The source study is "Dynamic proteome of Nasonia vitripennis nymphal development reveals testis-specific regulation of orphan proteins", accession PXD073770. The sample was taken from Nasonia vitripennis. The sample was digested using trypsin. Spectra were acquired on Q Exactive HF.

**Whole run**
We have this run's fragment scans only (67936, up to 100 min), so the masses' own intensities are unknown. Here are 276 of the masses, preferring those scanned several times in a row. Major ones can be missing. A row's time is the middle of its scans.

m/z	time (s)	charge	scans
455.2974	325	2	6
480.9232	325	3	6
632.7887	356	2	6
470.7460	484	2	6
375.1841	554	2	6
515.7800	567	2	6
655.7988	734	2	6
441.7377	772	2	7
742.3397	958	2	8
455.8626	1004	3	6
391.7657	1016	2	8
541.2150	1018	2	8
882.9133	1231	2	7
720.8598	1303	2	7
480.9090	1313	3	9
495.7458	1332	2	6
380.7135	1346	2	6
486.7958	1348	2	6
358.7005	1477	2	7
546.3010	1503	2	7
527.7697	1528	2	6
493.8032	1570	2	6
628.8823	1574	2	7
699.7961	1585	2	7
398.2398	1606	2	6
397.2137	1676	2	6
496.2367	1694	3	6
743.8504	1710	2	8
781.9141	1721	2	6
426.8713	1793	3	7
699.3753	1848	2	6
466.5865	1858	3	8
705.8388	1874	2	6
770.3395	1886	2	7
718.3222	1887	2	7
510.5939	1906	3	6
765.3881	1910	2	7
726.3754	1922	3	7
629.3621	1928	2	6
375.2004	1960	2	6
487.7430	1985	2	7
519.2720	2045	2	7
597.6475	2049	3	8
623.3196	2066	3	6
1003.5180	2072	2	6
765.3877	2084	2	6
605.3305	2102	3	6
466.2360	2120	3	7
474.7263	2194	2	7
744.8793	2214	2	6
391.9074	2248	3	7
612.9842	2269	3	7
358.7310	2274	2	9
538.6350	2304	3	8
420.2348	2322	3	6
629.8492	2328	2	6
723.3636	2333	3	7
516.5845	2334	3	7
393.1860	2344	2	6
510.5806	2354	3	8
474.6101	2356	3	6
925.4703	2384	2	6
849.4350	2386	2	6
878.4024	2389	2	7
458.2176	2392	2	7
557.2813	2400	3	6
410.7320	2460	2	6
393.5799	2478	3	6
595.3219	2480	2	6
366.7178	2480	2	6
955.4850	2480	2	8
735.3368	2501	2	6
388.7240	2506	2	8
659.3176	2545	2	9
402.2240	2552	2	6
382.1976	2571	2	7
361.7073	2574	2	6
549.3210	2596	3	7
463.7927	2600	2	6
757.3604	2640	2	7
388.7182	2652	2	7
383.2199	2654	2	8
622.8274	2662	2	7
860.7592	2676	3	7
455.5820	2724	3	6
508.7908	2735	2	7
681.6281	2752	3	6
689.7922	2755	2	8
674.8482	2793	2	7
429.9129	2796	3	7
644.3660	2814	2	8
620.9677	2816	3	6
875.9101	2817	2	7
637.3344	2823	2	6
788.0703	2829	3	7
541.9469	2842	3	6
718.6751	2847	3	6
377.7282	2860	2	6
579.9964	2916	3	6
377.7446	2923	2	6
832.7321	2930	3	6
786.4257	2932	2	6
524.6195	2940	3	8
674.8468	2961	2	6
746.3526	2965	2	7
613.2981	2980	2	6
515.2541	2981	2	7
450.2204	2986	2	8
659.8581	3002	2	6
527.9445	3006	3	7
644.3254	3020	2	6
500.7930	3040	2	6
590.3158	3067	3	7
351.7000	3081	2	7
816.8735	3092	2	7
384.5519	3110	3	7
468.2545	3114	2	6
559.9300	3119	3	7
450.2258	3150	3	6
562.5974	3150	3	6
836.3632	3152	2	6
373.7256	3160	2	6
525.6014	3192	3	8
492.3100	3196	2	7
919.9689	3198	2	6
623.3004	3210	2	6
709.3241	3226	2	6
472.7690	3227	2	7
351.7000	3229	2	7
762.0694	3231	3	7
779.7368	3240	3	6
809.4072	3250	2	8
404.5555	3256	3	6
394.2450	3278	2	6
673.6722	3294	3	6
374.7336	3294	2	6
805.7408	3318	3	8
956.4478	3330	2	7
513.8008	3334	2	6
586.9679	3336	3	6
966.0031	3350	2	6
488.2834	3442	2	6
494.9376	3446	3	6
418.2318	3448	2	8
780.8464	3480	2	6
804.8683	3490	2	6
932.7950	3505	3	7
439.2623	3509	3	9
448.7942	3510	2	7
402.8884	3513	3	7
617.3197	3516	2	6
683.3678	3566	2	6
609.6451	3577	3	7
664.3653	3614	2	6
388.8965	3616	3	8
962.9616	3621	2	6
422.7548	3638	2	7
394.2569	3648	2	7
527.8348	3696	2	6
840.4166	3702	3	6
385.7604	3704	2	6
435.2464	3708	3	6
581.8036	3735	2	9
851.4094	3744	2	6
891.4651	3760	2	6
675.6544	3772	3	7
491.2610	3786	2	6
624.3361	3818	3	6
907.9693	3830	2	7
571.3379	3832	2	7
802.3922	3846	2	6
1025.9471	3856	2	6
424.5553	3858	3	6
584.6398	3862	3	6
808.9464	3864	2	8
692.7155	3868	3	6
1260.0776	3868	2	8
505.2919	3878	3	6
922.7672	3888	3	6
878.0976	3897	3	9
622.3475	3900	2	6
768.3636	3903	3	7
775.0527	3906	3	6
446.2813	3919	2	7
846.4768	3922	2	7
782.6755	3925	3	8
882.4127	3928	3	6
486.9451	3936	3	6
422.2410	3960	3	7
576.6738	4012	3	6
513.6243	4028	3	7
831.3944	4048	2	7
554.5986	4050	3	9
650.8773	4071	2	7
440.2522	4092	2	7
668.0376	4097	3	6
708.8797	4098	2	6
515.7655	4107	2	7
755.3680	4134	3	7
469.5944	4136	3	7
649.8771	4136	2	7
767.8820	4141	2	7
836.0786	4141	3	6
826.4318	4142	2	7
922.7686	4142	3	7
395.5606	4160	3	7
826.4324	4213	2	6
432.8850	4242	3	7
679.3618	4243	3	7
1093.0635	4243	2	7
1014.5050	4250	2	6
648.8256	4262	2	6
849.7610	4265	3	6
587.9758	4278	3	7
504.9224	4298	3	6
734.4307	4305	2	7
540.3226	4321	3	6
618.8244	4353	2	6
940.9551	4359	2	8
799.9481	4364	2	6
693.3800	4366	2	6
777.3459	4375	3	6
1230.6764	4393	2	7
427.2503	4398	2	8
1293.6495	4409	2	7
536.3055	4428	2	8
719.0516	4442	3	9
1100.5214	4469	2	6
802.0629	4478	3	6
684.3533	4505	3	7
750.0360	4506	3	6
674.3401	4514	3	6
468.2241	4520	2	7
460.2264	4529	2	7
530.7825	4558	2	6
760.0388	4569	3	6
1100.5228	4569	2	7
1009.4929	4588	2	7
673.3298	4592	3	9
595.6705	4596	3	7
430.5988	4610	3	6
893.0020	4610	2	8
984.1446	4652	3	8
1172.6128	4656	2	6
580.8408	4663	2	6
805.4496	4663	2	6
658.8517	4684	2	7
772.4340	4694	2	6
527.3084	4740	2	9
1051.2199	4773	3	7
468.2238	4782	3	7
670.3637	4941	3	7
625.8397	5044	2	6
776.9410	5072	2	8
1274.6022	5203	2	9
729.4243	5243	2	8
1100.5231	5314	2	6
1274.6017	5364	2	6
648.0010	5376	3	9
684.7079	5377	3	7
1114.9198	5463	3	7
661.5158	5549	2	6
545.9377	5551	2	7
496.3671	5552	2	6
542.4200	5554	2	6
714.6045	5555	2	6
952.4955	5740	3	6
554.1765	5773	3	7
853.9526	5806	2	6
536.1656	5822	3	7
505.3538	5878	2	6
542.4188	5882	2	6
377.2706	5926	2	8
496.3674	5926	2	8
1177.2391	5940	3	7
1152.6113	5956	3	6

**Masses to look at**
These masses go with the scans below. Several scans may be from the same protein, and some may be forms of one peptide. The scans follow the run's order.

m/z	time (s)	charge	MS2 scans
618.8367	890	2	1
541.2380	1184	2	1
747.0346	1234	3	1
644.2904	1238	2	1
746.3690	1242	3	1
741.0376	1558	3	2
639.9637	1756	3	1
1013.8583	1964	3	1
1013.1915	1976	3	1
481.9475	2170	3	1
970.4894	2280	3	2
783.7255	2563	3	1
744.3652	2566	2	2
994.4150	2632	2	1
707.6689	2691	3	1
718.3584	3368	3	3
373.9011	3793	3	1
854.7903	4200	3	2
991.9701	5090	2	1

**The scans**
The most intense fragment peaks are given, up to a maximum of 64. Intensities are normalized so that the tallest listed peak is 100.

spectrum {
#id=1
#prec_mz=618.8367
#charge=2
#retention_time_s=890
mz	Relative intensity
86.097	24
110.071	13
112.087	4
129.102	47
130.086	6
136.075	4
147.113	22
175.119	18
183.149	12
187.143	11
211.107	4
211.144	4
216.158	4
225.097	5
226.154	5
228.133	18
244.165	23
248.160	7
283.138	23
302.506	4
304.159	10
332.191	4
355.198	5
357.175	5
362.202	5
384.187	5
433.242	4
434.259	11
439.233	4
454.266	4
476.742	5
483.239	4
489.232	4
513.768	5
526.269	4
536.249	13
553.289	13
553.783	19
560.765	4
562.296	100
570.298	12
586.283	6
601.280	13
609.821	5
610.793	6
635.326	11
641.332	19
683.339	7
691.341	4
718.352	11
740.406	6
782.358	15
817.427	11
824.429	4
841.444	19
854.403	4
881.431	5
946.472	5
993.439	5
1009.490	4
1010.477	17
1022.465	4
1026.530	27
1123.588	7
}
Proposed peptide: IPGQTVAHANTK 0.99
Source protein: Dihydropyrimidine dehydrogenase [NADP(+)] (100121034, A0A7M7G545)
Annotated peaks: [(147.11, "y1+ +K"), (248.16, "y2+ +T"), (362.20, "y3+ +N"), (433.24, "y4+ +A"), (570.30, "y5+ +H"), (641.33, "y6+ +A"), (740.41, "y7+ +V"), (841.44, "y8+ +T"), (1026.53, "y10+ +GQ"), (513.77, "y10++"), (1123.59, "y11+ +P"), (562.30, "y11++"), (211.14, "b2+ +IP"), (129.10, "y1-H2O+"), (130.09, "y1-NH3+"), (824.43, "y8-NH3+"), (476.74, "y9-NH3++"), (553.29, "y11-H2O++"), (553.78, "y11-NH3++"), (183.15, "a2+"), (283.14, "internal PGQ"), (384.19, "internal PGQT"), (86.10, "L/I immonium"), (110.07, "H immonium")]

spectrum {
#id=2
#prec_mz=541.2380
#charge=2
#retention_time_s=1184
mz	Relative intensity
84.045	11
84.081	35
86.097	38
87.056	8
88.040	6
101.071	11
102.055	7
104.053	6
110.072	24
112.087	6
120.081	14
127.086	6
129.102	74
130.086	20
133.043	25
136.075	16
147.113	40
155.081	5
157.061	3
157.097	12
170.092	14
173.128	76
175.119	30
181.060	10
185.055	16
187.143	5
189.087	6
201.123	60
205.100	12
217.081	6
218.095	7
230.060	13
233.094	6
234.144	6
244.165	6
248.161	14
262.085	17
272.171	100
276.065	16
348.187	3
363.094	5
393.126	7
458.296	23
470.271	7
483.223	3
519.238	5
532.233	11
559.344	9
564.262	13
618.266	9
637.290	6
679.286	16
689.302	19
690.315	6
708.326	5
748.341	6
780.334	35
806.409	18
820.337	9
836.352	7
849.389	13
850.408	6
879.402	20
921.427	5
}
Proposed peptide: C(+57.02)DSC(+57.02)TPLTK 0.99
Source protein: Dihydropyrimidine dehydrogenase [NADP(+)] (100121034, A0A7M7G545)
Annotated peaks: [(147.11, "y1+ +K"), (248.16, "y2+ +T"), (458.30, "y4+ +PL"), (559.34, "y5+ +T"), (806.41, "y7+ +SC(+57.02)"), (921.43, "y8+ +D"), (276.07, "b2+ +C(+57.02)D"), (363.09, "b3+ +S"), (129.10, "y1-H2O+"), (130.09, "y1-NH3+"), (133.04, "a1+"), (532.23, "prec-H2O++"), (84.08, "K-NH3 immonium"), (86.10, "L/I immonium"), (88.04, "D immonium")]
Likely co-fragmented peptide: NM(+15.99)MAAC(+57.02)DPR/2 at m/z 541.21, with y1+ 175.12, b2+ 262.09, y2+ 272.17, b3+ 393.13, y5+ 618.27, y6+ 689.30, y7+ 820.34

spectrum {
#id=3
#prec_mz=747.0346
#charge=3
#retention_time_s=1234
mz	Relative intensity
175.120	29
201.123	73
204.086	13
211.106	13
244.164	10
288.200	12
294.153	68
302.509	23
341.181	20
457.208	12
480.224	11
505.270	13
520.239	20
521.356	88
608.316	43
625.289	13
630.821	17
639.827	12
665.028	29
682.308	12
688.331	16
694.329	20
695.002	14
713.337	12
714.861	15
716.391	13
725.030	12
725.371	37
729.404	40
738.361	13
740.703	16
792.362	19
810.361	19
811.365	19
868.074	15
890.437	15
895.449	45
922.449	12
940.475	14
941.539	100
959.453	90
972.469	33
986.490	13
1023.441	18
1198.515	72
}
Proposed peptide: VGHTETGQPDKKPEIYYM(+15.99)K isolated at M+2 0.85
Source protein: Oxidation resistance protein 1 (A0A7M7M1R0)
Annotated peaks: [(457.21, "y3+ +YM(+15.99)K"), (959.45, "y7+"), (480.22, "y7++"), (608.32, "y9++ +KK"), (694.33, "y17+++"), (713.34, "y18+++ +G"), (294.15, "b3+ +VGH"), (625.29, "b6+ +TET"), (682.31, "b7+ +G"), (810.36, "b8+ +Q"), (639.83, "b12++"), (972.47, "b17++"), (895.45, "y7-CH4SO+"), (792.36, "b8-H2O+"), (630.82, "b12-H2O++"), (725.03, "prec-CH4SO+++"), (341.18, "internal PDK"), (725.37, "prec-CH4SO+++ M+1"), (811.37, "b8+ M+1")]

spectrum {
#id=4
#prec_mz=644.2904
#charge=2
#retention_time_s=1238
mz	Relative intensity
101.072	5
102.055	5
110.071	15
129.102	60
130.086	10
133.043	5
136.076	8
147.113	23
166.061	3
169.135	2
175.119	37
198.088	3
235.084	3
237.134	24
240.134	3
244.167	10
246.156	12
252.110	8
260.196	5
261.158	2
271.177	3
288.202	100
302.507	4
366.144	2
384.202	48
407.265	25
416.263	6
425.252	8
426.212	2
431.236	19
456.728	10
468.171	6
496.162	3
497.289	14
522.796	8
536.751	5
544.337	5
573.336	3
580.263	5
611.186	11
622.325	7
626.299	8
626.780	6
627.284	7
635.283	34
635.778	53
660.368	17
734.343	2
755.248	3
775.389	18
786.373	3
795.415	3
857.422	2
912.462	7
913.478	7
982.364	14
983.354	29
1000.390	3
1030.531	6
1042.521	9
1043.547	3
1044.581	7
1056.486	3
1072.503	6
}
Proposed peptide: QSC(+57.02)HDSGIDIR 0.99
Source protein: Oxidation resistance protein 1 (A0A7M7M1R0)
Annotated peaks: [(175.12, "y1+ +R"), (288.20, "y2+ +I"), (573.34, "y5+ +GID"), (660.37, "y6+ +S"), (775.39, "y7+ +D"), (912.46, "y8+ +H"), (456.73, "y8++"), (1072.50, "y9+ +C(+57.02)"), (536.75, "y9++"), (580.26, "y10++ +S"), (1000.39, "b9+"), (271.18, "y2-NH3+"), (198.09, "b2-H2O+"), (496.16, "b4-NH3+"), (611.19, "b5-NH3+"), (755.25, "b7-NH3+"), (982.36, "b9-H2O+"), (983.35, "b9-NH3+"), (101.07, "a1+"), (635.28, "prec-H2O++"), (635.78, "prec-NH3++"), (110.07, "H immonium"), (133.04, "C(cam) immonium")]

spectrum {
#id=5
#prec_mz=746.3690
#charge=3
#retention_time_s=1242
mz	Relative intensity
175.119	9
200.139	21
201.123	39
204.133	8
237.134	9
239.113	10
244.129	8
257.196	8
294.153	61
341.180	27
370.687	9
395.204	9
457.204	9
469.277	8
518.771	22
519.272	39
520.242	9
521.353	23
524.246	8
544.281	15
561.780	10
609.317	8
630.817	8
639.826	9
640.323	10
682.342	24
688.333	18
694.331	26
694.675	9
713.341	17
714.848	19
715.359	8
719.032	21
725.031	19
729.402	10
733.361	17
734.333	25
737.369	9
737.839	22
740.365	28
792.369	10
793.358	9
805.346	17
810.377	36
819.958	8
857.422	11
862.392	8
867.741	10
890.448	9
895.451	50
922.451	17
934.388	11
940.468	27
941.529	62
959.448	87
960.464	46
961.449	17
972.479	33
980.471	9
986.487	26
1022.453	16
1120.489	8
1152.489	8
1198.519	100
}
Proposed peptide: VGHTETGQPDKKPEIYYM(+15.99)K 0.99
Source protein: Oxidation resistance protein 1 (A0A7M7M1R0)
Annotated peaks: [(457.20, "y3+ +YM(+15.99)K"), (733.36, "y5+ +IY"), (862.39, "y6+ +E"), (959.45, "y7+ +P"), (544.28, "y8++ +K"), (857.42, "y14++"), (713.34, "y18+++"), (294.15, "b3+ +VGH"), (395.20, "b4+ +T"), (524.25, "b5+ +E"), (810.38, "b8+ +TGQ"), (1022.45, "b10+ +PD"), (639.83, "b12++ +KK"), (972.48, "b17++"), (895.45, "y7-CH4SO+"), (792.37, "b8-H2O+"), (793.36, "b8-NH3+"), (630.82, "b12-H2O++"), (725.03, "prec-CH4SO+++"), (740.37, "prec-H2O+++"), (341.18, "internal PDK"), (469.28, "internal PDKK"), (640.32, "b12++ M+1")]

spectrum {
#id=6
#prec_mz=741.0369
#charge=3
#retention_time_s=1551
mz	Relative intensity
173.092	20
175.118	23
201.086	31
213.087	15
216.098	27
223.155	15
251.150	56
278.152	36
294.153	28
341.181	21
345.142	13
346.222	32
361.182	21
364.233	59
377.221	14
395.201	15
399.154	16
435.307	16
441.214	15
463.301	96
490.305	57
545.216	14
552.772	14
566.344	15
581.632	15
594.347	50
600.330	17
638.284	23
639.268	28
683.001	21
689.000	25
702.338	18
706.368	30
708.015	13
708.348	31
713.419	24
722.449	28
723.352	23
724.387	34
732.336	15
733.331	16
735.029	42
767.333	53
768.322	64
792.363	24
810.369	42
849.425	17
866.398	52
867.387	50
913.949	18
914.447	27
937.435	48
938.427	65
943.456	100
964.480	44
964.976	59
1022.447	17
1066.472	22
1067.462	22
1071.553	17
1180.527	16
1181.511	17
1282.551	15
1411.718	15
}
Against scan 5, this peptide measures about 16.00 Da lighter. Shared peaks include that scan's b3+, b4+, b8+ and b10+. Shifted by that mass, divided by the ion's charge: that scan's y3+ to 441.21, y7+ to 943.46, y14++ to 849.43, y18+++ to 708.02.
Proposed peptide: VGHTETGQPDKKPEIYYMK 0.99
Source protein: Oxidation resistance protein 1 (A0A7M7M1R0)
Annotated peaks: [(278.15, "y2+ +MK"), (441.21, "y3+ +Y"), (943.46, "y7+"), (1071.55, "y8+ +K"), (600.33, "y9++ +K"), (1411.72, "y11+ +PD"), (706.37, "y11++"), (849.43, "y14++ +TGQ"), (913.95, "y15++ +E"), (964.48, "y16++ +T"), (689.00, "y17+++ +H"), (708.02, "y18+++ +G"), (294.15, "b3+ +VGH"), (395.20, "b4+ +T"), (810.37, "b8+"), (1022.45, "b10+ +PD"), (792.36, "b8-H2O+"), (735.03, "prec-H2O+++"), (341.18, "internal PDK"), (708.35, "y18+++ M+1"), (914.45, "y15++ M+1"), (964.98, "y16++ M+1")]
Likely co-fragmented peptide: AETNEAVEYNGER/2 at m/z 741.33, with y1+ 175.12, b2+ 201.09, y3+ 361.18, b5+ 545.22, y5+ 638.28, y6+ 767.33, y7+ 866.40, y8+ 937.44, y9+ 1066.47

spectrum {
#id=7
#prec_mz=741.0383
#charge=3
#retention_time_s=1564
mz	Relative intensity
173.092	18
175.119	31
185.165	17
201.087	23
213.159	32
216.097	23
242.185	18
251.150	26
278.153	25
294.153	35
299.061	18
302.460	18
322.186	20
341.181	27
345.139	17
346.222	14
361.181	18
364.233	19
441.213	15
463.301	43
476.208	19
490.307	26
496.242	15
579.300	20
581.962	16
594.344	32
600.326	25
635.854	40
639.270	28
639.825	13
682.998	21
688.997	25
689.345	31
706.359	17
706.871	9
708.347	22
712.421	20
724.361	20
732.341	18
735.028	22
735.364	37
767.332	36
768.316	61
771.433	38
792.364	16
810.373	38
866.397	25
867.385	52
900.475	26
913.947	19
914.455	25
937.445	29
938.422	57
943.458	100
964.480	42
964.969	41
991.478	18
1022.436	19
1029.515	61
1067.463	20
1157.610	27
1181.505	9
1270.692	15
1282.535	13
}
The same precursor as scan 6 and at about the same time. The peaks in common include scan 6's b10+, y2+, y3+, y7+, y9++, y11++, y15++ and y16++.
Proposed peptide: VGHTETGQPDKKPEIYYMK 0.90
Source protein: Oxidation resistance protein 1 (A0A7M7M1R0)
Annotated peaks: [(278.15, "y2+ +MK"), (441.21, "y3+ +Y"), (943.46, "y7+"), (600.33, "y9++ +KK"), (706.36, "y11++ +PD"), (913.95, "y15++"), (964.48, "y16++ +T"), (294.15, "b3+ +VGH"), (810.37, "b8+"), (1022.44, "b10+ +PD"), (639.83, "b12++ +KK"), (792.36, "b8-H2O+"), (735.03, "prec-H2O+++"), (735.36, "prec-NH3+++"), (341.18, "internal PDK"), (914.46, "y15++ M+1")]

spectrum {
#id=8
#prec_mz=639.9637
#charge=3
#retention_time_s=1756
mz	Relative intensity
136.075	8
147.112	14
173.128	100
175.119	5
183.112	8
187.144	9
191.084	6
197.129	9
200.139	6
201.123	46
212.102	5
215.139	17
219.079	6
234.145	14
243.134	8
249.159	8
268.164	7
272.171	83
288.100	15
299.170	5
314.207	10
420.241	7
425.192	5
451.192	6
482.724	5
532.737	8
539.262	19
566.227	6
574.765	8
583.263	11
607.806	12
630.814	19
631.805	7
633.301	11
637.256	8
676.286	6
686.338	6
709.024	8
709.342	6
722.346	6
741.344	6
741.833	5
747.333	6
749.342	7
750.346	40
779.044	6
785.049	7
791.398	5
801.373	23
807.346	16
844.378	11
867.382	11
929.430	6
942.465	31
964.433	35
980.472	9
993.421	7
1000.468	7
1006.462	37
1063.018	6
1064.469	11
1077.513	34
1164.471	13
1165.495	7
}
Proposed peptide: MSSLPNSADSHHSSVFSK 0.90
Source protein: Oxidation resistance protein 1 (A0A7M7M1R0)
Annotated peaks: [(147.11, "y1+ +K"), (234.15, "y2+ +S"), (791.40, "y7+"), (750.35, "y14++"), (219.08, "b2+ +MS"), (676.29, "b13++"), (741.34, "y14-H2O++"), (741.83, "y14-NH3++"), (288.10, "b3-H2O+"), (191.08, "a2+")]

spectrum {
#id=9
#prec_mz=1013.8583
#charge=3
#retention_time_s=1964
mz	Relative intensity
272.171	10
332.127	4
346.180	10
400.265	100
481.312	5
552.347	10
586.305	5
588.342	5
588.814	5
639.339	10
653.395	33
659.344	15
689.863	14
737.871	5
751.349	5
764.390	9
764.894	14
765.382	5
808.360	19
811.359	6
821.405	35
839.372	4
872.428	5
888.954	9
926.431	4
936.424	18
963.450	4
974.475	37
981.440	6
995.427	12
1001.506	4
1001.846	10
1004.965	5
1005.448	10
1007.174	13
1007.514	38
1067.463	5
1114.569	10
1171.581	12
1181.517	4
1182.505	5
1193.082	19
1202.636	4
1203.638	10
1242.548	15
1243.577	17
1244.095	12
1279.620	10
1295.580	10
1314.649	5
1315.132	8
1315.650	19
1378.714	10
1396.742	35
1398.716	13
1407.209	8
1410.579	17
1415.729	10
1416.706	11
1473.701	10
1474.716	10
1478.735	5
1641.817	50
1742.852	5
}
Proposed peptide: KPALAATPANTSATTPAGTGSGPASTVGSDPRK isolated at M+2 0.90
Source protein: Oxidation resistance protein 1 (A0A7M7M1R0)
Annotated peaks: [(400.27, "y3+ +PRK"), (659.34, "y6+ +GSD"), (1114.57, "y11+"), (586.31, "y12++ +G"), (1315.65, "y14+ +GS"), (1416.71, "y15+ +T"), (1641.82, "y18+ +PAG"), (821.41, "y18++"), (1742.85, "y19+ +T"), (1001.51, "y22++ +SAT"), (1193.08, "y26++"), (1314.65, "y29++ +AAT"), (481.31, "b5+"), (552.35, "b6+ +A"), (653.40, "b7+ +T"), (1396.74, "b15+"), (588.81, "b13-H2O++"), (639.34, "b14-H2O++"), (1378.71, "b15-H2O+"), (689.86, "b15-H2O++"), (1007.17, "prec-H2O+++"), (1007.51, "prec-NH3+++")]

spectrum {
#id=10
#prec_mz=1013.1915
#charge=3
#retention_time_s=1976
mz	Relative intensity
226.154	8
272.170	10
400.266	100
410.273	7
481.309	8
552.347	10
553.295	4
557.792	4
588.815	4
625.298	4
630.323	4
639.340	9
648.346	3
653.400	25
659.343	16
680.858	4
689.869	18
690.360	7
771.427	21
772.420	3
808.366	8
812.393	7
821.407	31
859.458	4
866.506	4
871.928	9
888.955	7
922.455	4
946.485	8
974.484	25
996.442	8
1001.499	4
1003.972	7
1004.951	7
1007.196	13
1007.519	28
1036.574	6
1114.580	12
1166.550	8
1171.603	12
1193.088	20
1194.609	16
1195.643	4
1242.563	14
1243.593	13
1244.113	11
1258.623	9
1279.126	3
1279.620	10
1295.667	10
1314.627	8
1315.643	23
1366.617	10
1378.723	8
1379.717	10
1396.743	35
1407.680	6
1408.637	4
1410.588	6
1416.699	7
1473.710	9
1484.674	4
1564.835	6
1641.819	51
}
Proposed peptide: KPALAATPANTSATTPAGTGSGPASTVGSDPRK 0.99
Source protein: Oxidation resistance protein 1 (A0A7M7M1R0)
Annotated peaks: [(400.27, "y3+ +PRK"), (659.34, "y6+ +GSD"), (859.46, "y8+ +TV"), (946.49, "y9+ +S"), (1114.58, "y11+ +PA"), (557.79, "y11++"), (1171.60, "y12+ +G"), (1258.62, "y13+ +S"), (1315.64, "y14+ +G"), (1416.70, "y15+ +T"), (1473.71, "y16+ +G"), (1641.82, "y18+ +PA"), (821.41, "y18++"), (871.93, "y19++ +T"), (922.46, "y20++ +T"), (1001.50, "y22++ +SA"), (1193.09, "y26++"), (1243.59, "y27++ +T"), (1279.13, "y28++ +A"), (1314.63, "y29++ +A"), (226.15, "b2+ +KP"), (410.27, "b4+ +AL"), (481.31, "b5+ +A"), (552.35, "b6+ +A"), (653.40, "b7+ +T"), (1036.57, "b11+"), (1295.67, "b14+ +SAT"), (648.35, "b14++"), (1396.74, "b15+ +T"), (1564.84, "b17+ +PA"), (812.39, "y18-H2O++"), (553.30, "b12-H2O++"), (588.82, "b13-H2O++"), (639.34, "b14-H2O++"), (1378.72, "b15-H2O+"), (1379.72, "b15-NH3+"), (689.87, "b15-H2O++"), (690.36, "b15-NH3++"), (1007.20, "prec-H2O+++"), (1007.52, "prec-NH3+++"), (1279.62, "y28++ M+1")]

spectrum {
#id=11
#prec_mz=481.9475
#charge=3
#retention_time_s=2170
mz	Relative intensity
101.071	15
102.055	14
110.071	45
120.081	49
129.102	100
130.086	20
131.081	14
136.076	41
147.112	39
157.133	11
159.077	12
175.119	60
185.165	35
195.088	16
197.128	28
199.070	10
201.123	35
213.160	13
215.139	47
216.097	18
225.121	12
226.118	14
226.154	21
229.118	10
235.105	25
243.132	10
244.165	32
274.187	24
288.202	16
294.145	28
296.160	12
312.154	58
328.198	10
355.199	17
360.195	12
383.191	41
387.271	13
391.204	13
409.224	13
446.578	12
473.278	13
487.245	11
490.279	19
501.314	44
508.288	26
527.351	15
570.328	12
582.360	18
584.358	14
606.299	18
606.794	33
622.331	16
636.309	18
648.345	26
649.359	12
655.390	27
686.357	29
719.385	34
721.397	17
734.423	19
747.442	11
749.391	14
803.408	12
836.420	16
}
Proposed peptide: HGLTVPKEPQLPK 0.99
Source protein: Dihydropyrimidine dehydrogenase [NADP(+)] (100121034, A0A7M7G545)
Annotated peaks: [(147.11, "y1+ +K"), (244.17, "y2+ +P"), (582.36, "y5+ +PQL"), (195.09, "b2+ +HG"), (409.22, "b4+ +LT"), (508.29, "b5+ +V"), (649.36, "b12++"), (129.10, "y1-H2O+"), (130.09, "y1-NH3+"), (226.15, "y2-H2O+"), (391.20, "b4-H2O+"), (490.28, "b5-H2O+"), (101.07, "Q immonium"), (102.06, "E immonium"), (110.07, "H immonium")]

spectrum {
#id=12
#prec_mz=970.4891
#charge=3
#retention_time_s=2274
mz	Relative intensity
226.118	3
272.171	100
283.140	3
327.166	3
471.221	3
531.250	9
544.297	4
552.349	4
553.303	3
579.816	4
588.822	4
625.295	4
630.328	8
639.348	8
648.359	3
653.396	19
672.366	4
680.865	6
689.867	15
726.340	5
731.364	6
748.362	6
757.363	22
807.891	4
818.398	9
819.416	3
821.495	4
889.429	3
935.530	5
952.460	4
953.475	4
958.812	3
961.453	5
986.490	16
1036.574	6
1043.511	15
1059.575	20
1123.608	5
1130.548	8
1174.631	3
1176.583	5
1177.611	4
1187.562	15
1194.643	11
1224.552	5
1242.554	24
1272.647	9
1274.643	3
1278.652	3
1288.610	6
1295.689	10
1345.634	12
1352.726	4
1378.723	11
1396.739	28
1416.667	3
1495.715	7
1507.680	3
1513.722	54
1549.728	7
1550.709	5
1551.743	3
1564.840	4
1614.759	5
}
Relative to scan 10, the neutral mass is about 128.11 Da lighter. Recurring here: scan 10's b6+, b7+, b11+, b14+, b15+ and b17+. Shifted by that mass: scan 10's y8+ to 731.36 (y7+ here), y11+ to 986.49 (y10+ here), y12+ to 1043.51 (y11+ here), y15+ to 1288.61 (y14+ here), y18+ to 1513.72 (y17+ here).
Proposed peptide: KPALAATPANTSATTPAGTGSGPASTVGSDPR 0.99
Source protein: Oxidation resistance protein 1 (A0A7M7M1R0)
Annotated peaks: [(272.17, "y2+ +PR"), (531.25, "y5+ +GSD"), (731.36, "y7+ +TV"), (818.40, "y8+ +S"), (889.43, "y9+ +A"), (986.49, "y10+ +P"), (1043.51, "y11+ +G"), (1130.55, "y12+ +S"), (1187.56, "y13+ +G"), (1288.61, "y14+ +T"), (1345.63, "y15+ +G"), (1416.67, "y16+ +A"), (1513.72, "y17+ +P"), (757.36, "y17++"), (1614.76, "y18+ +T"), (807.89, "y18++"), (552.35, "b6+"), (653.40, "b7+ +T"), (821.50, "b9+ +PA"), (935.53, "b10+ +N"), (1036.57, "b11+ +T"), (1123.61, "b12+ +S"), (1194.64, "b13+ +A"), (1295.69, "b14+ +T"), (1396.74, "b15+ +T"), (1564.84, "b17+ +PA"), (1495.72, "y17-H2O+"), (748.36, "y17-H2O++"), (553.30, "b12-H2O++"), (1177.61, "b13-NH3+"), (588.82, "b13-H2O++"), (639.35, "b14-H2O++"), (1378.72, "b15-H2O+"), (689.87, "b15-H2O++"), (953.48, "b22-H2O++"), (226.12, "internal PAG"), (283.14, "internal PAN"), (327.17, "internal TPAG"), (471.22, "internal PANTS")]

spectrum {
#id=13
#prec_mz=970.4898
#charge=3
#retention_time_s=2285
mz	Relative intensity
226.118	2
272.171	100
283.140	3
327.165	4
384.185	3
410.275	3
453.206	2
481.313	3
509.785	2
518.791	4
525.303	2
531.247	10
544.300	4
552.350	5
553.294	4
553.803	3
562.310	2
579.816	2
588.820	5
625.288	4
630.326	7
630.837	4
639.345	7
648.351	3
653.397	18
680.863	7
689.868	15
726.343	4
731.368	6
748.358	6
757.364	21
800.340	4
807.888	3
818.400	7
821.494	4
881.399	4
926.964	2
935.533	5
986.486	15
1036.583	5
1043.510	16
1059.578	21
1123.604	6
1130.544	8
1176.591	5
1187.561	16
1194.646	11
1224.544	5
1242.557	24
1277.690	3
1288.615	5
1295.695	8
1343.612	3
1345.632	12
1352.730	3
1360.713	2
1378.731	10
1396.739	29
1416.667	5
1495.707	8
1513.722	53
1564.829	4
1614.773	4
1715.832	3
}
The same precursor as scan 12 and at about the same time. The peaks in common include that scan's y13+, y14+, y15+, y16+, y17+, y17++, y18+ and y18++.
Proposed peptide: KPALAATPANTSATTPAGTGSGPASTVGSDPR 0.99
Source protein: Oxidation resistance protein 1 (A0A7M7M1R0)
Annotated peaks: [(272.17, "y2+ +PR"), (531.25, "y5+ +GSD"), (630.33, "y6+ +V"), (731.37, "y7+ +T"), (818.40, "y8+ +S"), (986.49, "y10+ +PA"), (1043.51, "y11+ +G"), (1130.54, "y12+ +S"), (1187.56, "y13+ +G"), (1288.62, "y14+ +T"), (1345.63, "y15+ +G"), (1416.67, "y16+ +A"), (1513.72, "y17+ +P"), (757.36, "y17++"), (1614.77, "y18+ +T"), (807.89, "y18++"), (1715.83, "y19+ +T"), (410.28, "b4+"), (481.31, "b5+ +A"), (552.35, "b6+ +A"), (653.40, "b7+ +T"), (821.49, "b9+ +PA"), (935.53, "b10+ +N"), (1036.58, "b11+ +T"), (518.79, "b11++"), (1123.60, "b12+ +S"), (562.31, "b12++"), (1194.65, "b13+ +A"), (1295.70, "b14+ +T"), (648.35, "b14++"), (1396.74, "b15+ +T"), (1564.83, "b17+ +PA"), (1495.71, "y17-H2O+"), (748.36, "y17-H2O++"), (509.79, "b11-H2O++"), (588.82, "b13-H2O++"), (1277.69, "b14-H2O+"), (639.35, "b14-H2O++"), (1378.73, "b15-H2O+"), (689.87, "b15-H2O++"), (226.12, "internal PAG"), (283.14, "internal PAN"), (327.17, "internal TPAG"), (384.19, "internal TPAN"), (525.30, "internal PALAAT")]

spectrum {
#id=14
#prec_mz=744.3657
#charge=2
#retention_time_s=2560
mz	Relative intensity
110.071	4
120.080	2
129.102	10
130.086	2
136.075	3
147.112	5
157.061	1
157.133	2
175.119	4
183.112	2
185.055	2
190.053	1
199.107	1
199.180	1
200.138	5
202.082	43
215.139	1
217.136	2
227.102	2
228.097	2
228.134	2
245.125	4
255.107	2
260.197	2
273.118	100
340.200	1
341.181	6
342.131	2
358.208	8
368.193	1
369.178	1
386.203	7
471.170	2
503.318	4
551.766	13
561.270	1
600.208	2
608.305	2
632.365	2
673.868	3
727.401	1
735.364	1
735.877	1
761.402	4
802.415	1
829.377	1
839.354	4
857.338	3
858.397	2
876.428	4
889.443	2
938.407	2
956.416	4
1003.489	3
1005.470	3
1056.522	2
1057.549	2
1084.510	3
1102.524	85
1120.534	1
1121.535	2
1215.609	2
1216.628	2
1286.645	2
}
Proposed peptide: SNAIPEDEEGSLVK 0.99
Source protein: Oxidation resistance protein 1 (A0A7M7M1R0)
Annotated peaks: [(147.11, "y1+ +K"), (503.32, "y5+"), (632.37, "y6+ +E"), (761.40, "y7+ +E"), (876.43, "y8+ +D"), (1005.47, "y9+ +E"), (1102.52, "y10+ +P"), (551.77, "y10++"), (1215.61, "y11+ +I"), (608.31, "y11++"), (1286.65, "y12+ +A"), (202.08, "b2+ +SN"), (273.12, "b3+ +A"), (386.20, "b4+ +I"), (129.10, "y1-H2O+"), (130.09, "y1-NH3+"), (1084.51, "y10-H2O+"), (185.06, "b2-NH3+"), (255.11, "b3-H2O+"), (368.19, "b4-H2O+"), (369.18, "b4-NH3+"), (245.13, "a3+"), (358.21, "a4+"), (735.36, "prec-H2O++"), (199.11, "internal PE-CO"), (227.10, "internal PE"), (342.13, "internal PED"), (471.17, "internal PEDE")]

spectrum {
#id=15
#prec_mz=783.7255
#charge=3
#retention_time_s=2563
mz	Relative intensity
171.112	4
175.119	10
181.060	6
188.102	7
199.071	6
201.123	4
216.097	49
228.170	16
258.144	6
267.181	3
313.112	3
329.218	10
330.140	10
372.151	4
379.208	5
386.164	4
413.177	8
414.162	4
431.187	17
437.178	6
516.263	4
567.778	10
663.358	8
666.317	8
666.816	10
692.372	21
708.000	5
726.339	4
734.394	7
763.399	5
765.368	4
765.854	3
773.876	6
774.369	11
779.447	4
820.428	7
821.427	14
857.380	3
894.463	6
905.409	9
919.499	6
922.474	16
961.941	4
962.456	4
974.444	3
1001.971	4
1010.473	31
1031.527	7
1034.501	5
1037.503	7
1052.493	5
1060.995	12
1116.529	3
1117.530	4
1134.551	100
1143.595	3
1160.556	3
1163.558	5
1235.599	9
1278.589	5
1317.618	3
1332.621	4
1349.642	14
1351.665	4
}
Proposed peptide: VKTPLGSANAMDEDVQPYKER isolated at M+1 0.99
Source protein: Oxidation resistance protein 1 (A0A7M7M1R0)
Annotated peaks: [(175.12, "y1+ +R"), (692.37, "y5+"), (820.43, "y6+ +Q"), (919.50, "y7+ +V"), (1163.56, "y9+ +ED"), (1278.59, "y10+ +D"), (905.41, "y16++"), (961.94, "y17++ +L"), (1010.47, "y18++ +P"), (1061.00, "y19++ +T"), (228.17, "b2+ +VK"), (329.22, "b3+ +T"), (1001.97, "y18-NH3++"), (1052.49, "y19-NH3++"), (1116.53, "y20-NH3++"), (216.10, "internal GSA"), (258.14, "internal LGS"), (330.14, "internal GSAN"), (821.43, "y6+ M+1")]

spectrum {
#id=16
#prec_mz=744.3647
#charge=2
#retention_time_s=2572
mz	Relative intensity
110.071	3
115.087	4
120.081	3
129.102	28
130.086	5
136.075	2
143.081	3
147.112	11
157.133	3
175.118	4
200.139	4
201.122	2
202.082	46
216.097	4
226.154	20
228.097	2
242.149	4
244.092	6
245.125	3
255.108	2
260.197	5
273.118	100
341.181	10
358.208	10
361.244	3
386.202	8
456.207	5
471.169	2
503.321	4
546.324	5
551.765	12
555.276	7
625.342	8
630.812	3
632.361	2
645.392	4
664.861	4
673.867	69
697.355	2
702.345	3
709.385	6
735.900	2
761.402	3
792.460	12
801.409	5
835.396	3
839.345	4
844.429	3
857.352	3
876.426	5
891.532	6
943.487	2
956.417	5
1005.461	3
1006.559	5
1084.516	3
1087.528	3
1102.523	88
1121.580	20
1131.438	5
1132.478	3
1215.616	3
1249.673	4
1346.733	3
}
Same precursor as scan 14 and at about the same time. Recurring here: scan 14's y1+, y5+, y6+, y7+, y8+, y10+, y10++ and y11+.
Proposed peptide: SNAIPEDEEGSLVK 0.98
Source protein: Oxidation resistance protein 1 (A0A7M7M1R0)
Annotated peaks: [(147.11, "y1+ +K"), (503.32, "y5+"), (632.36, "y6+ +E"), (761.40, "y7+ +E"), (876.43, "y8+ +D"), (1102.52, "y10+ +PE"), (551.77, "y10++"), (1215.62, "y11+ +I"), (202.08, "b2+ +SN"), (273.12, "b3+ +A"), (386.20, "b4+ +I"), (129.10, "y1-H2O+"), (130.09, "y1-NH3+"), (1084.52, "y10-H2O+"), (255.11, "b3-H2O+"), (839.35, "b8-NH3+"), (245.13, "a3+"), (358.21, "a4+"), (201.12, "internal SL"), (471.17, "internal PEDE")]
Likely co-fragmented peptide: AAPKDDVFVNATIK/2 at m/z 744.91, with b2+ 143.08, y2+ 260.20, y3+ 361.24, y5+ 546.32, y6+ 645.39, b7+ 697.36, y7+ 792.46, y8+ 891.53, b9+ 943.49, y9+ 1006.56, y10+ 1121.58, y11+ 1249.67, y12+ 1346.73

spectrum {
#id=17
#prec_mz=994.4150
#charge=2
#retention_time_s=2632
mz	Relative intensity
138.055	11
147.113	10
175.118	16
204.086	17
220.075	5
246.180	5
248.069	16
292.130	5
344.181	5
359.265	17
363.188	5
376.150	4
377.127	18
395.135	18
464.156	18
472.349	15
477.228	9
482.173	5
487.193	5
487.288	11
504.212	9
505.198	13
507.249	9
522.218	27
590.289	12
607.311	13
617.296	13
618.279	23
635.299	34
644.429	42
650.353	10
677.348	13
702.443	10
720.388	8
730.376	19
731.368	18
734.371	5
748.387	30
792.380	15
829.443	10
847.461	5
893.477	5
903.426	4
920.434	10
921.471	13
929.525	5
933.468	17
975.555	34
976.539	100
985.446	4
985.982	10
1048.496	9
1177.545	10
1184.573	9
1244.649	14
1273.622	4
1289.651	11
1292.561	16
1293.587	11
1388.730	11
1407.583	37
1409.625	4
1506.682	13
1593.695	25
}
Proposed peptide: C(+57.02)SFSVDDEQQDSLNSEK 0.99
Source protein: Oxidation resistance protein 1 (A0A7M7M1R0)
Annotated peaks: [(147.11, "y1+ +K"), (363.19, "y3+ +SE"), (477.23, "y4+ +N"), (677.35, "y6+ +SL"), (792.38, "y7+ +D"), (920.43, "y8+ +Q"), (1048.50, "y9+ +Q"), (1177.55, "y10+ +E"), (1292.56, "y11+ +D"), (1407.58, "y12+ +D"), (1506.68, "y13+ +V"), (1593.70, "y14+ +S"), (248.07, "b2+ +C(+57.02)S"), (395.14, "b3+ +F"), (482.17, "b4+ +S"), (377.13, "b3-H2O+"), (464.16, "b4-H2O+"), (220.08, "a2+")]

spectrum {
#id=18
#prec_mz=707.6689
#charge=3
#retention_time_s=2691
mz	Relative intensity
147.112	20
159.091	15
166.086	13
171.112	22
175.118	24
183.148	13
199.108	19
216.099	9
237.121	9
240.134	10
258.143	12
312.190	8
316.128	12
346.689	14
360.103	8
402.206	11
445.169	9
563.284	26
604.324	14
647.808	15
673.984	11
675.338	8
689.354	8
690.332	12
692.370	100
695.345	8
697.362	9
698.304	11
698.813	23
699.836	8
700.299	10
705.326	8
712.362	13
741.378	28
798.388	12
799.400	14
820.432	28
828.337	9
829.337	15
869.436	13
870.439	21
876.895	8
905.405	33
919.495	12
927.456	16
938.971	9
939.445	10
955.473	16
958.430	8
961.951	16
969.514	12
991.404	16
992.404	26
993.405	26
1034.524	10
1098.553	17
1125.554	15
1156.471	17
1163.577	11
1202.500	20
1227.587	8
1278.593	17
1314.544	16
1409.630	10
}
Proposed peptide: TPLGSANAMDEDVQPYKER 0.99
Source protein: Oxidation resistance protein 1 (A0A7M7M1R0)
Annotated peaks: [(175.12, "y1+ +R"), (692.37, "y5+"), (346.69, "y5++"), (820.43, "y6+ +Q"), (919.50, "y7+ +V"), (1034.52, "y8+ +D"), (1163.58, "y9+ +E"), (1278.59, "y10+ +D"), (1409.63, "y11+ +M"), (705.33, "y11++"), (876.90, "y15++"), (905.41, "y16++ +G"), (961.95, "y17++ +L"), (673.98, "y18+++ +P"), (199.11, "b2+ +TP"), (312.19, "b3+ +L"), (712.36, "b8+"), (958.43, "b10+ +MD"), (1202.50, "b12+ +ED"), (675.34, "y5-NH3+"), (402.21, "y6-NH3++"), (171.11, "a2+"), (216.10, "internal GSA"), (240.13, "internal KE-H2O"), (258.14, "internal KE"), (360.10, "internal DED")]

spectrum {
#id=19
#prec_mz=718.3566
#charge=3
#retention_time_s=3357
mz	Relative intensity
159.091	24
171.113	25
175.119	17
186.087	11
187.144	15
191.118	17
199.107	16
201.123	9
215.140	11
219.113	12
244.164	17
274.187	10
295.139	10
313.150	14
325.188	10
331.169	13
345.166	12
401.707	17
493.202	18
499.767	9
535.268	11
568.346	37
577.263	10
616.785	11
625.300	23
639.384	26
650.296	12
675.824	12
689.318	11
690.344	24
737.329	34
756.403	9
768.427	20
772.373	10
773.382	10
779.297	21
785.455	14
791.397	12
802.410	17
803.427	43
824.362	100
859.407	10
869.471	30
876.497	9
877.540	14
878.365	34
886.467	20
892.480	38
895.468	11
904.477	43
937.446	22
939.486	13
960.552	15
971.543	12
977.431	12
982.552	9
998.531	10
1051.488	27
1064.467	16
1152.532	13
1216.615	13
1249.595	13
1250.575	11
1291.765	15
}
Proposed peptide: AFDKDLITPTNLSSDEASTK 0.99
Source protein: Oxidation resistance protein 1 (A0A7M7M1R0)
Annotated peaks: [(535.27, "y5+"), (650.30, "y6+ +D"), (737.33, "y7+ +S"), (824.36, "y8+ +S"), (937.45, "y9+ +L"), (1051.49, "y10+ +N"), (1152.53, "y11+ +T"), (1249.60, "y12+ +P"), (625.30, "y12++"), (675.82, "y13++ +T"), (219.11, "b2+ +AF"), (577.26, "b5+ +DKD"), (690.34, "b6+ +L"), (803.43, "b7+ +I"), (904.48, "b8+ +T"), (1216.62, "b11+ +PTN"), (616.79, "y12-NH3++"), (886.47, "b8-H2O+"), (191.12, "a2+"), (295.14, "internal PTN-H2O"), (313.15, "internal PTN")]

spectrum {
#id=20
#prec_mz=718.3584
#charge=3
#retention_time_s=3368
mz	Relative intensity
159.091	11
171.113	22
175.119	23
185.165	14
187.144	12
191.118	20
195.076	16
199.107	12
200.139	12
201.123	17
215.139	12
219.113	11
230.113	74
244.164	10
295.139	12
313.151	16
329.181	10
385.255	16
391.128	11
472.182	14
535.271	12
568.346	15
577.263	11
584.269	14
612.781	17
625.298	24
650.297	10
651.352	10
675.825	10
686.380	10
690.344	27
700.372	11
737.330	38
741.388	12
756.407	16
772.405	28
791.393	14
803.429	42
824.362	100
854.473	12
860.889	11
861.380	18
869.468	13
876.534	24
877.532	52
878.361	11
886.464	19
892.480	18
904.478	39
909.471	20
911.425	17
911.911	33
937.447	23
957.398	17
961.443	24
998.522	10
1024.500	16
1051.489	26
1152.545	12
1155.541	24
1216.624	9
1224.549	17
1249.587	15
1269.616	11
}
Same precursor as scan 19 and at about the same time. Recurring here: scan 19's y7+, y8+, y9+, y10+, y11+, y12+, y12++ and y13++.
Proposed peptide: AFDKDLITPTNLSSDEASTK 0.99
Source protein: Oxidation resistance protein 1 (A0A7M7M1R0)
Annotated peaks: [(535.27, "y5+"), (650.30, "y6+ +D"), (737.33, "y7+ +S"), (824.36, "y8+ +S"), (937.45, "y9+ +L"), (1051.49, "y10+ +N"), (1152.55, "y11+ +T"), (1249.59, "y12+ +P"), (625.30, "y12++"), (675.83, "y13++ +T"), (219.11, "b2+ +AF"), (577.26, "b5+ +DKD"), (690.34, "b6+ +L"), (803.43, "b7+ +I"), (904.48, "b8+ +T"), (1216.62, "b11+ +PTN"), (886.46, "b8-H2O+"), (191.12, "a2+"), (295.14, "internal PTN-H2O"), (313.15, "internal PTN")]
Likely co-fragmented peptide: TQVTC(+57.02)EYIMDHGAC(+57.02)VPIR/3 at m/z 717.33, with y1+ 175.12, b2+ 230.11, b3+ 329.18, y3+ 385.26, y8+ 909.47, y9+ 1024.50, y10+ 1155.54

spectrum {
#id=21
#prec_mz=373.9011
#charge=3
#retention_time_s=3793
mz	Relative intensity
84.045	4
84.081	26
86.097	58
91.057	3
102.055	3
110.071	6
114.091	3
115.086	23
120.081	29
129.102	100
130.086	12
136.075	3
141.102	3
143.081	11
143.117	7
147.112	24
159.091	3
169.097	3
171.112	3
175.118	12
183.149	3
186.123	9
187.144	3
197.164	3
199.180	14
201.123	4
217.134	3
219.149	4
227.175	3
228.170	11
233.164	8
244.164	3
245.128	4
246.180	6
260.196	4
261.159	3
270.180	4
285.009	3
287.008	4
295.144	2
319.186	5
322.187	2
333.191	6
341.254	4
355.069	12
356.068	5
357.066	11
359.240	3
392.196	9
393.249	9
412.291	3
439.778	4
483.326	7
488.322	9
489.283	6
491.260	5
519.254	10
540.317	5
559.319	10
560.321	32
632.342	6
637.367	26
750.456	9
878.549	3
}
Proposed peptide: AAVKIPFFVK 0.99
Source protein: Dihydropyrimidine dehydrogenase [NADP(+)] (100121034, A0A7M7G545)
Annotated peaks: [(147.11, "y1+ +K"), (246.18, "y2+ +V"), (393.25, "y3+ +F"), (540.32, "y4+ +F"), (637.37, "y5+ +P"), (319.19, "y5++"), (750.46, "y6+ +I"), (878.55, "y7+ +K"), (439.78, "y7++"), (143.08, "b2+ +AA"), (483.33, "b5+ +VKI"), (129.10, "y1-H2O+"), (130.09, "y1-NH3+"), (228.17, "y2-H2O+"), (233.16, "b5-H2O++"), (115.09, "a2+"), (341.25, "internal VKI"), (392.20, "internal PFF"), (412.29, "internal AVKI"), (491.26, "internal PFFV"), (84.08, "K-NH3 immonium"), (86.10, "L/I immonium"), (120.08, "F immonium")]

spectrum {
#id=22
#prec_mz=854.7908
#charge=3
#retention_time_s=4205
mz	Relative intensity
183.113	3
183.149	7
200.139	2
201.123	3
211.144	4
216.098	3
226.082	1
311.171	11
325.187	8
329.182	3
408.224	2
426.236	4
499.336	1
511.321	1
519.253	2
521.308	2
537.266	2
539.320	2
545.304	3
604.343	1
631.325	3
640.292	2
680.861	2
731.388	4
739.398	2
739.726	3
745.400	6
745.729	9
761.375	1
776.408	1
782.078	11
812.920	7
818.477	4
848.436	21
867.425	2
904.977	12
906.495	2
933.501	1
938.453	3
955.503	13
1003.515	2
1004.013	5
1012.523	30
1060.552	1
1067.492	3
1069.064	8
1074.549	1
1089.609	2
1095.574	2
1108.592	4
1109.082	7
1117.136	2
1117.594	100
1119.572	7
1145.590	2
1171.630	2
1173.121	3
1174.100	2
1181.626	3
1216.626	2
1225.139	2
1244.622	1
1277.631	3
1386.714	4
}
Proposed peptide: LSQPINTIAYTVGDRDTLTSVAAR 0.99
Source protein: Oxidation resistance protein 1 (A0A7M7M1R0)
Annotated peaks: [(604.34, "y6+"), (818.48, "y8+ +TL"), (933.50, "y9+ +D"), (1089.61, "y10+ +R"), (545.30, "y10++"), (631.33, "y12++ +GD"), (680.86, "y13++ +V"), (731.39, "y14++ +T"), (812.92, "y15++ +Y"), (848.44, "y16++ +A"), (904.98, "y17++ +I"), (955.50, "y18++ +T"), (1012.52, "y19++ +N"), (1069.06, "y20++ +I"), (1117.59, "y21++ +P"), (745.40, "y21+++"), (1181.63, "y22++ +Q"), (1225.14, "y23++ +S"), (201.12, "b2+ +LS"), (329.18, "b3+ +Q"), (426.24, "b4+ +P"), (539.32, "b5+ +I"), (1244.62, "y12-NH3+"), (1003.52, "y19-H2O++"), (1004.01, "y19-NH3++"), (1060.55, "y20-NH3++"), (1108.59, "y21-H2O++"), (1109.08, "y21-NH3++"), (1173.12, "y22-NH3++"), (1216.63, "y23-NH3++"), (183.11, "b2-H2O+"), (311.17, "b3-H2O+"), (408.22, "b4-H2O+"), (521.31, "b5-H2O+"), (511.32, "a5+"), (183.15, "internal PI-CO"), (211.14, "internal PI"), (216.10, "internal SQ"), (325.19, "internal PIN"), (745.73, "y21+++ M+1")]
Likely co-fragmented peptide: SDDNPIEANLGFTC(+57.02)R/2 at m/z 854.88, with y5+ 640.29, y8+ 938.45, y9+ 1067.49, y11+ 1277.63

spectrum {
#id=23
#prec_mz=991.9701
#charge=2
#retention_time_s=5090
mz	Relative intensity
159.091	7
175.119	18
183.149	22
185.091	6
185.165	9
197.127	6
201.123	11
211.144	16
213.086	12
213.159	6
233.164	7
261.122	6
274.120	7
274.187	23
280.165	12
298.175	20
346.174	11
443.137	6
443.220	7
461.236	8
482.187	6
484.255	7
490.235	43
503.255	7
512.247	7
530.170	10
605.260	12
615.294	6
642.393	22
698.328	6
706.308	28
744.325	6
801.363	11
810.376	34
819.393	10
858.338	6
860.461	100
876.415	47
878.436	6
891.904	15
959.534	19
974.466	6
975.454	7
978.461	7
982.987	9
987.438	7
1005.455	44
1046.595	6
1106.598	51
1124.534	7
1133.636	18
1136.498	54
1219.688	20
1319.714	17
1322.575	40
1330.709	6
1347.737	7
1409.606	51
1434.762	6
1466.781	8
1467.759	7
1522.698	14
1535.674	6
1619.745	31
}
Proposed peptide: LSYPLSWMEGLTDGGSNR 0.99
Source protein: Oxidation resistance protein 1 (A0A7M7M1R0)
Annotated peaks: [(175.12, "y1+ +R"), (490.24, "y5+"), (605.26, "y6+ +D"), (706.31, "y7+ +T"), (819.39, "y8+ +L"), (876.42, "y9+ +G"), (1005.46, "y10+ +E"), (1136.50, "y11+ +M"), (1322.58, "y12+ +W"), (1409.61, "y13+ +S"), (1522.70, "y14+ +L"), (1619.75, "y15+ +P"), (810.38, "y15++"), (891.90, "y16++ +Y"), (201.12, "b2+ +LS"), (461.24, "b4+ +YP"), (987.44, "y10-H2O+"), (801.36, "y15-H2O++"), (346.17, "b3-H2O+"), (183.15, "internal PL-CO"), (211.14, "internal PL"), (261.12, "internal YP"), (280.17, "internal PLS-H2O"), (298.18, "internal PLS"), (484.26, "internal PLSW"), (615.29, "internal PLSWM"), (159.09, "W immonium")]
Likely co-fragmented peptide: ETDDSSQIFVPFINDVR/2 at m/z 991.48, with y2+ 274.19, y4+ 503.26, y7+ 860.46, y8+ 959.53, y9+ 1106.60, y11+ 1347.74, y12+ 1434.76

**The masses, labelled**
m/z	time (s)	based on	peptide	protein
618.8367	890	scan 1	IPGQTVAHANTK	Dihydropyrimidine dehydrogenase [NADP(+)] (A0A7M7G545)
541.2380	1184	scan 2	C(+57.02)DSC(+57.02)TPLTK	Dihydropyrimidine dehydrogenase [NADP(+)] (A0A7M7G545)
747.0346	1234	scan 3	VGHTETGQPDKKPEIYYM(+15.99)K isolated at M+2	Oxidation resistance protein 1 (A0A7M7M1R0)
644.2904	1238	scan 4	QSC(+57.02)HDSGIDIR	Oxidation resistance protein 1 (A0A7M7M1R0)
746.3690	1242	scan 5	VGHTETGQPDKKPEIYYM(+15.99)K	Oxidation resistance protein 1 (A0A7M7M1R0)
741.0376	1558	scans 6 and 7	VGHTETGQPDKKPEIYYMK	Oxidation resistance protein 1 (A0A7M7M1R0)
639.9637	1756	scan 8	MSSLPNSADSHHSSVFSK	Oxidation resistance protein 1 (A0A7M7M1R0)
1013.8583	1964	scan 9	KPALAATPANTSATTPAGTGSGPASTVGSDPRK isolated at M+2	Oxidation resistance protein 1 (A0A7M7M1R0)
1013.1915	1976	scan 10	KPALAATPANTSATTPAGTGSGPASTVGSDPRK	Oxidation resistance protein 1 (A0A7M7M1R0)
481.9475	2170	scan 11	HGLTVPKEPQLPK	Dihydropyrimidine dehydrogenase [NADP(+)] (A0A7M7G545)
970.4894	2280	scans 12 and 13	KPALAATPANTSATTPAGTGSGPASTVGSDPR	Oxidation resistance protein 1 (A0A7M7M1R0)
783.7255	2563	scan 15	VKTPLGSANAMDEDVQPYKER isolated at M+1	Oxidation resistance protein 1 (A0A7M7M1R0)
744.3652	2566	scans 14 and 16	SNAIPEDEEGSLVK	Oxidation resistance protein 1 (A0A7M7M1R0)
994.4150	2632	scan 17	C(+57.02)SFSVDDEQQDSLNSEK	Oxidation resistance protein 1 (A0A7M7M1R0)
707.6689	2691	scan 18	TPLGSANAMDEDVQPYKER	Oxidation resistance protein 1 (A0A7M7M1R0)
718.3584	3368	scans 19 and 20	AFDKDLITPTNLSSDEASTK	Oxidation resistance protein 1 (A0A7M7M1R0)
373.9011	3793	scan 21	AAVKIPFFVK	Dihydropyrimidine dehydrogenase [NADP(+)] (A0A7M7G545)
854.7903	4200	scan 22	LSQPINTIAYTVGDRDTLTSVAAR	Oxidation resistance protein 1 (A0A7M7M1R0)
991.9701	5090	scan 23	LSYPLSWMEGLTDGGSNR	Oxidation resistance protein 1 (A0A7M7M1R0)

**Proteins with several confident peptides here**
- Scans 1, 2, 11 and 21: 4 peptides of Dihydropyrimidine dehydrogenase [NADP(+)] (100121034, A0A7M7G545). These scans cover residues 53-61, 177-188, 511-523 and 700-709 of its 1025 residues.
- Scans 3, 4, 5, 6, 7, 8, 9, 10, 12, 13, 14, 15, 16, 17, 18, 19, 20, 22 and 23: 12 peptides of Oxidation resistance protein 1 (A0A7M7M1R0). These scans cover residues 294-317, 398-418, 487-538, 573-592, 637-653, 659-683, 778-795 and 809-826 of its 1295 residues.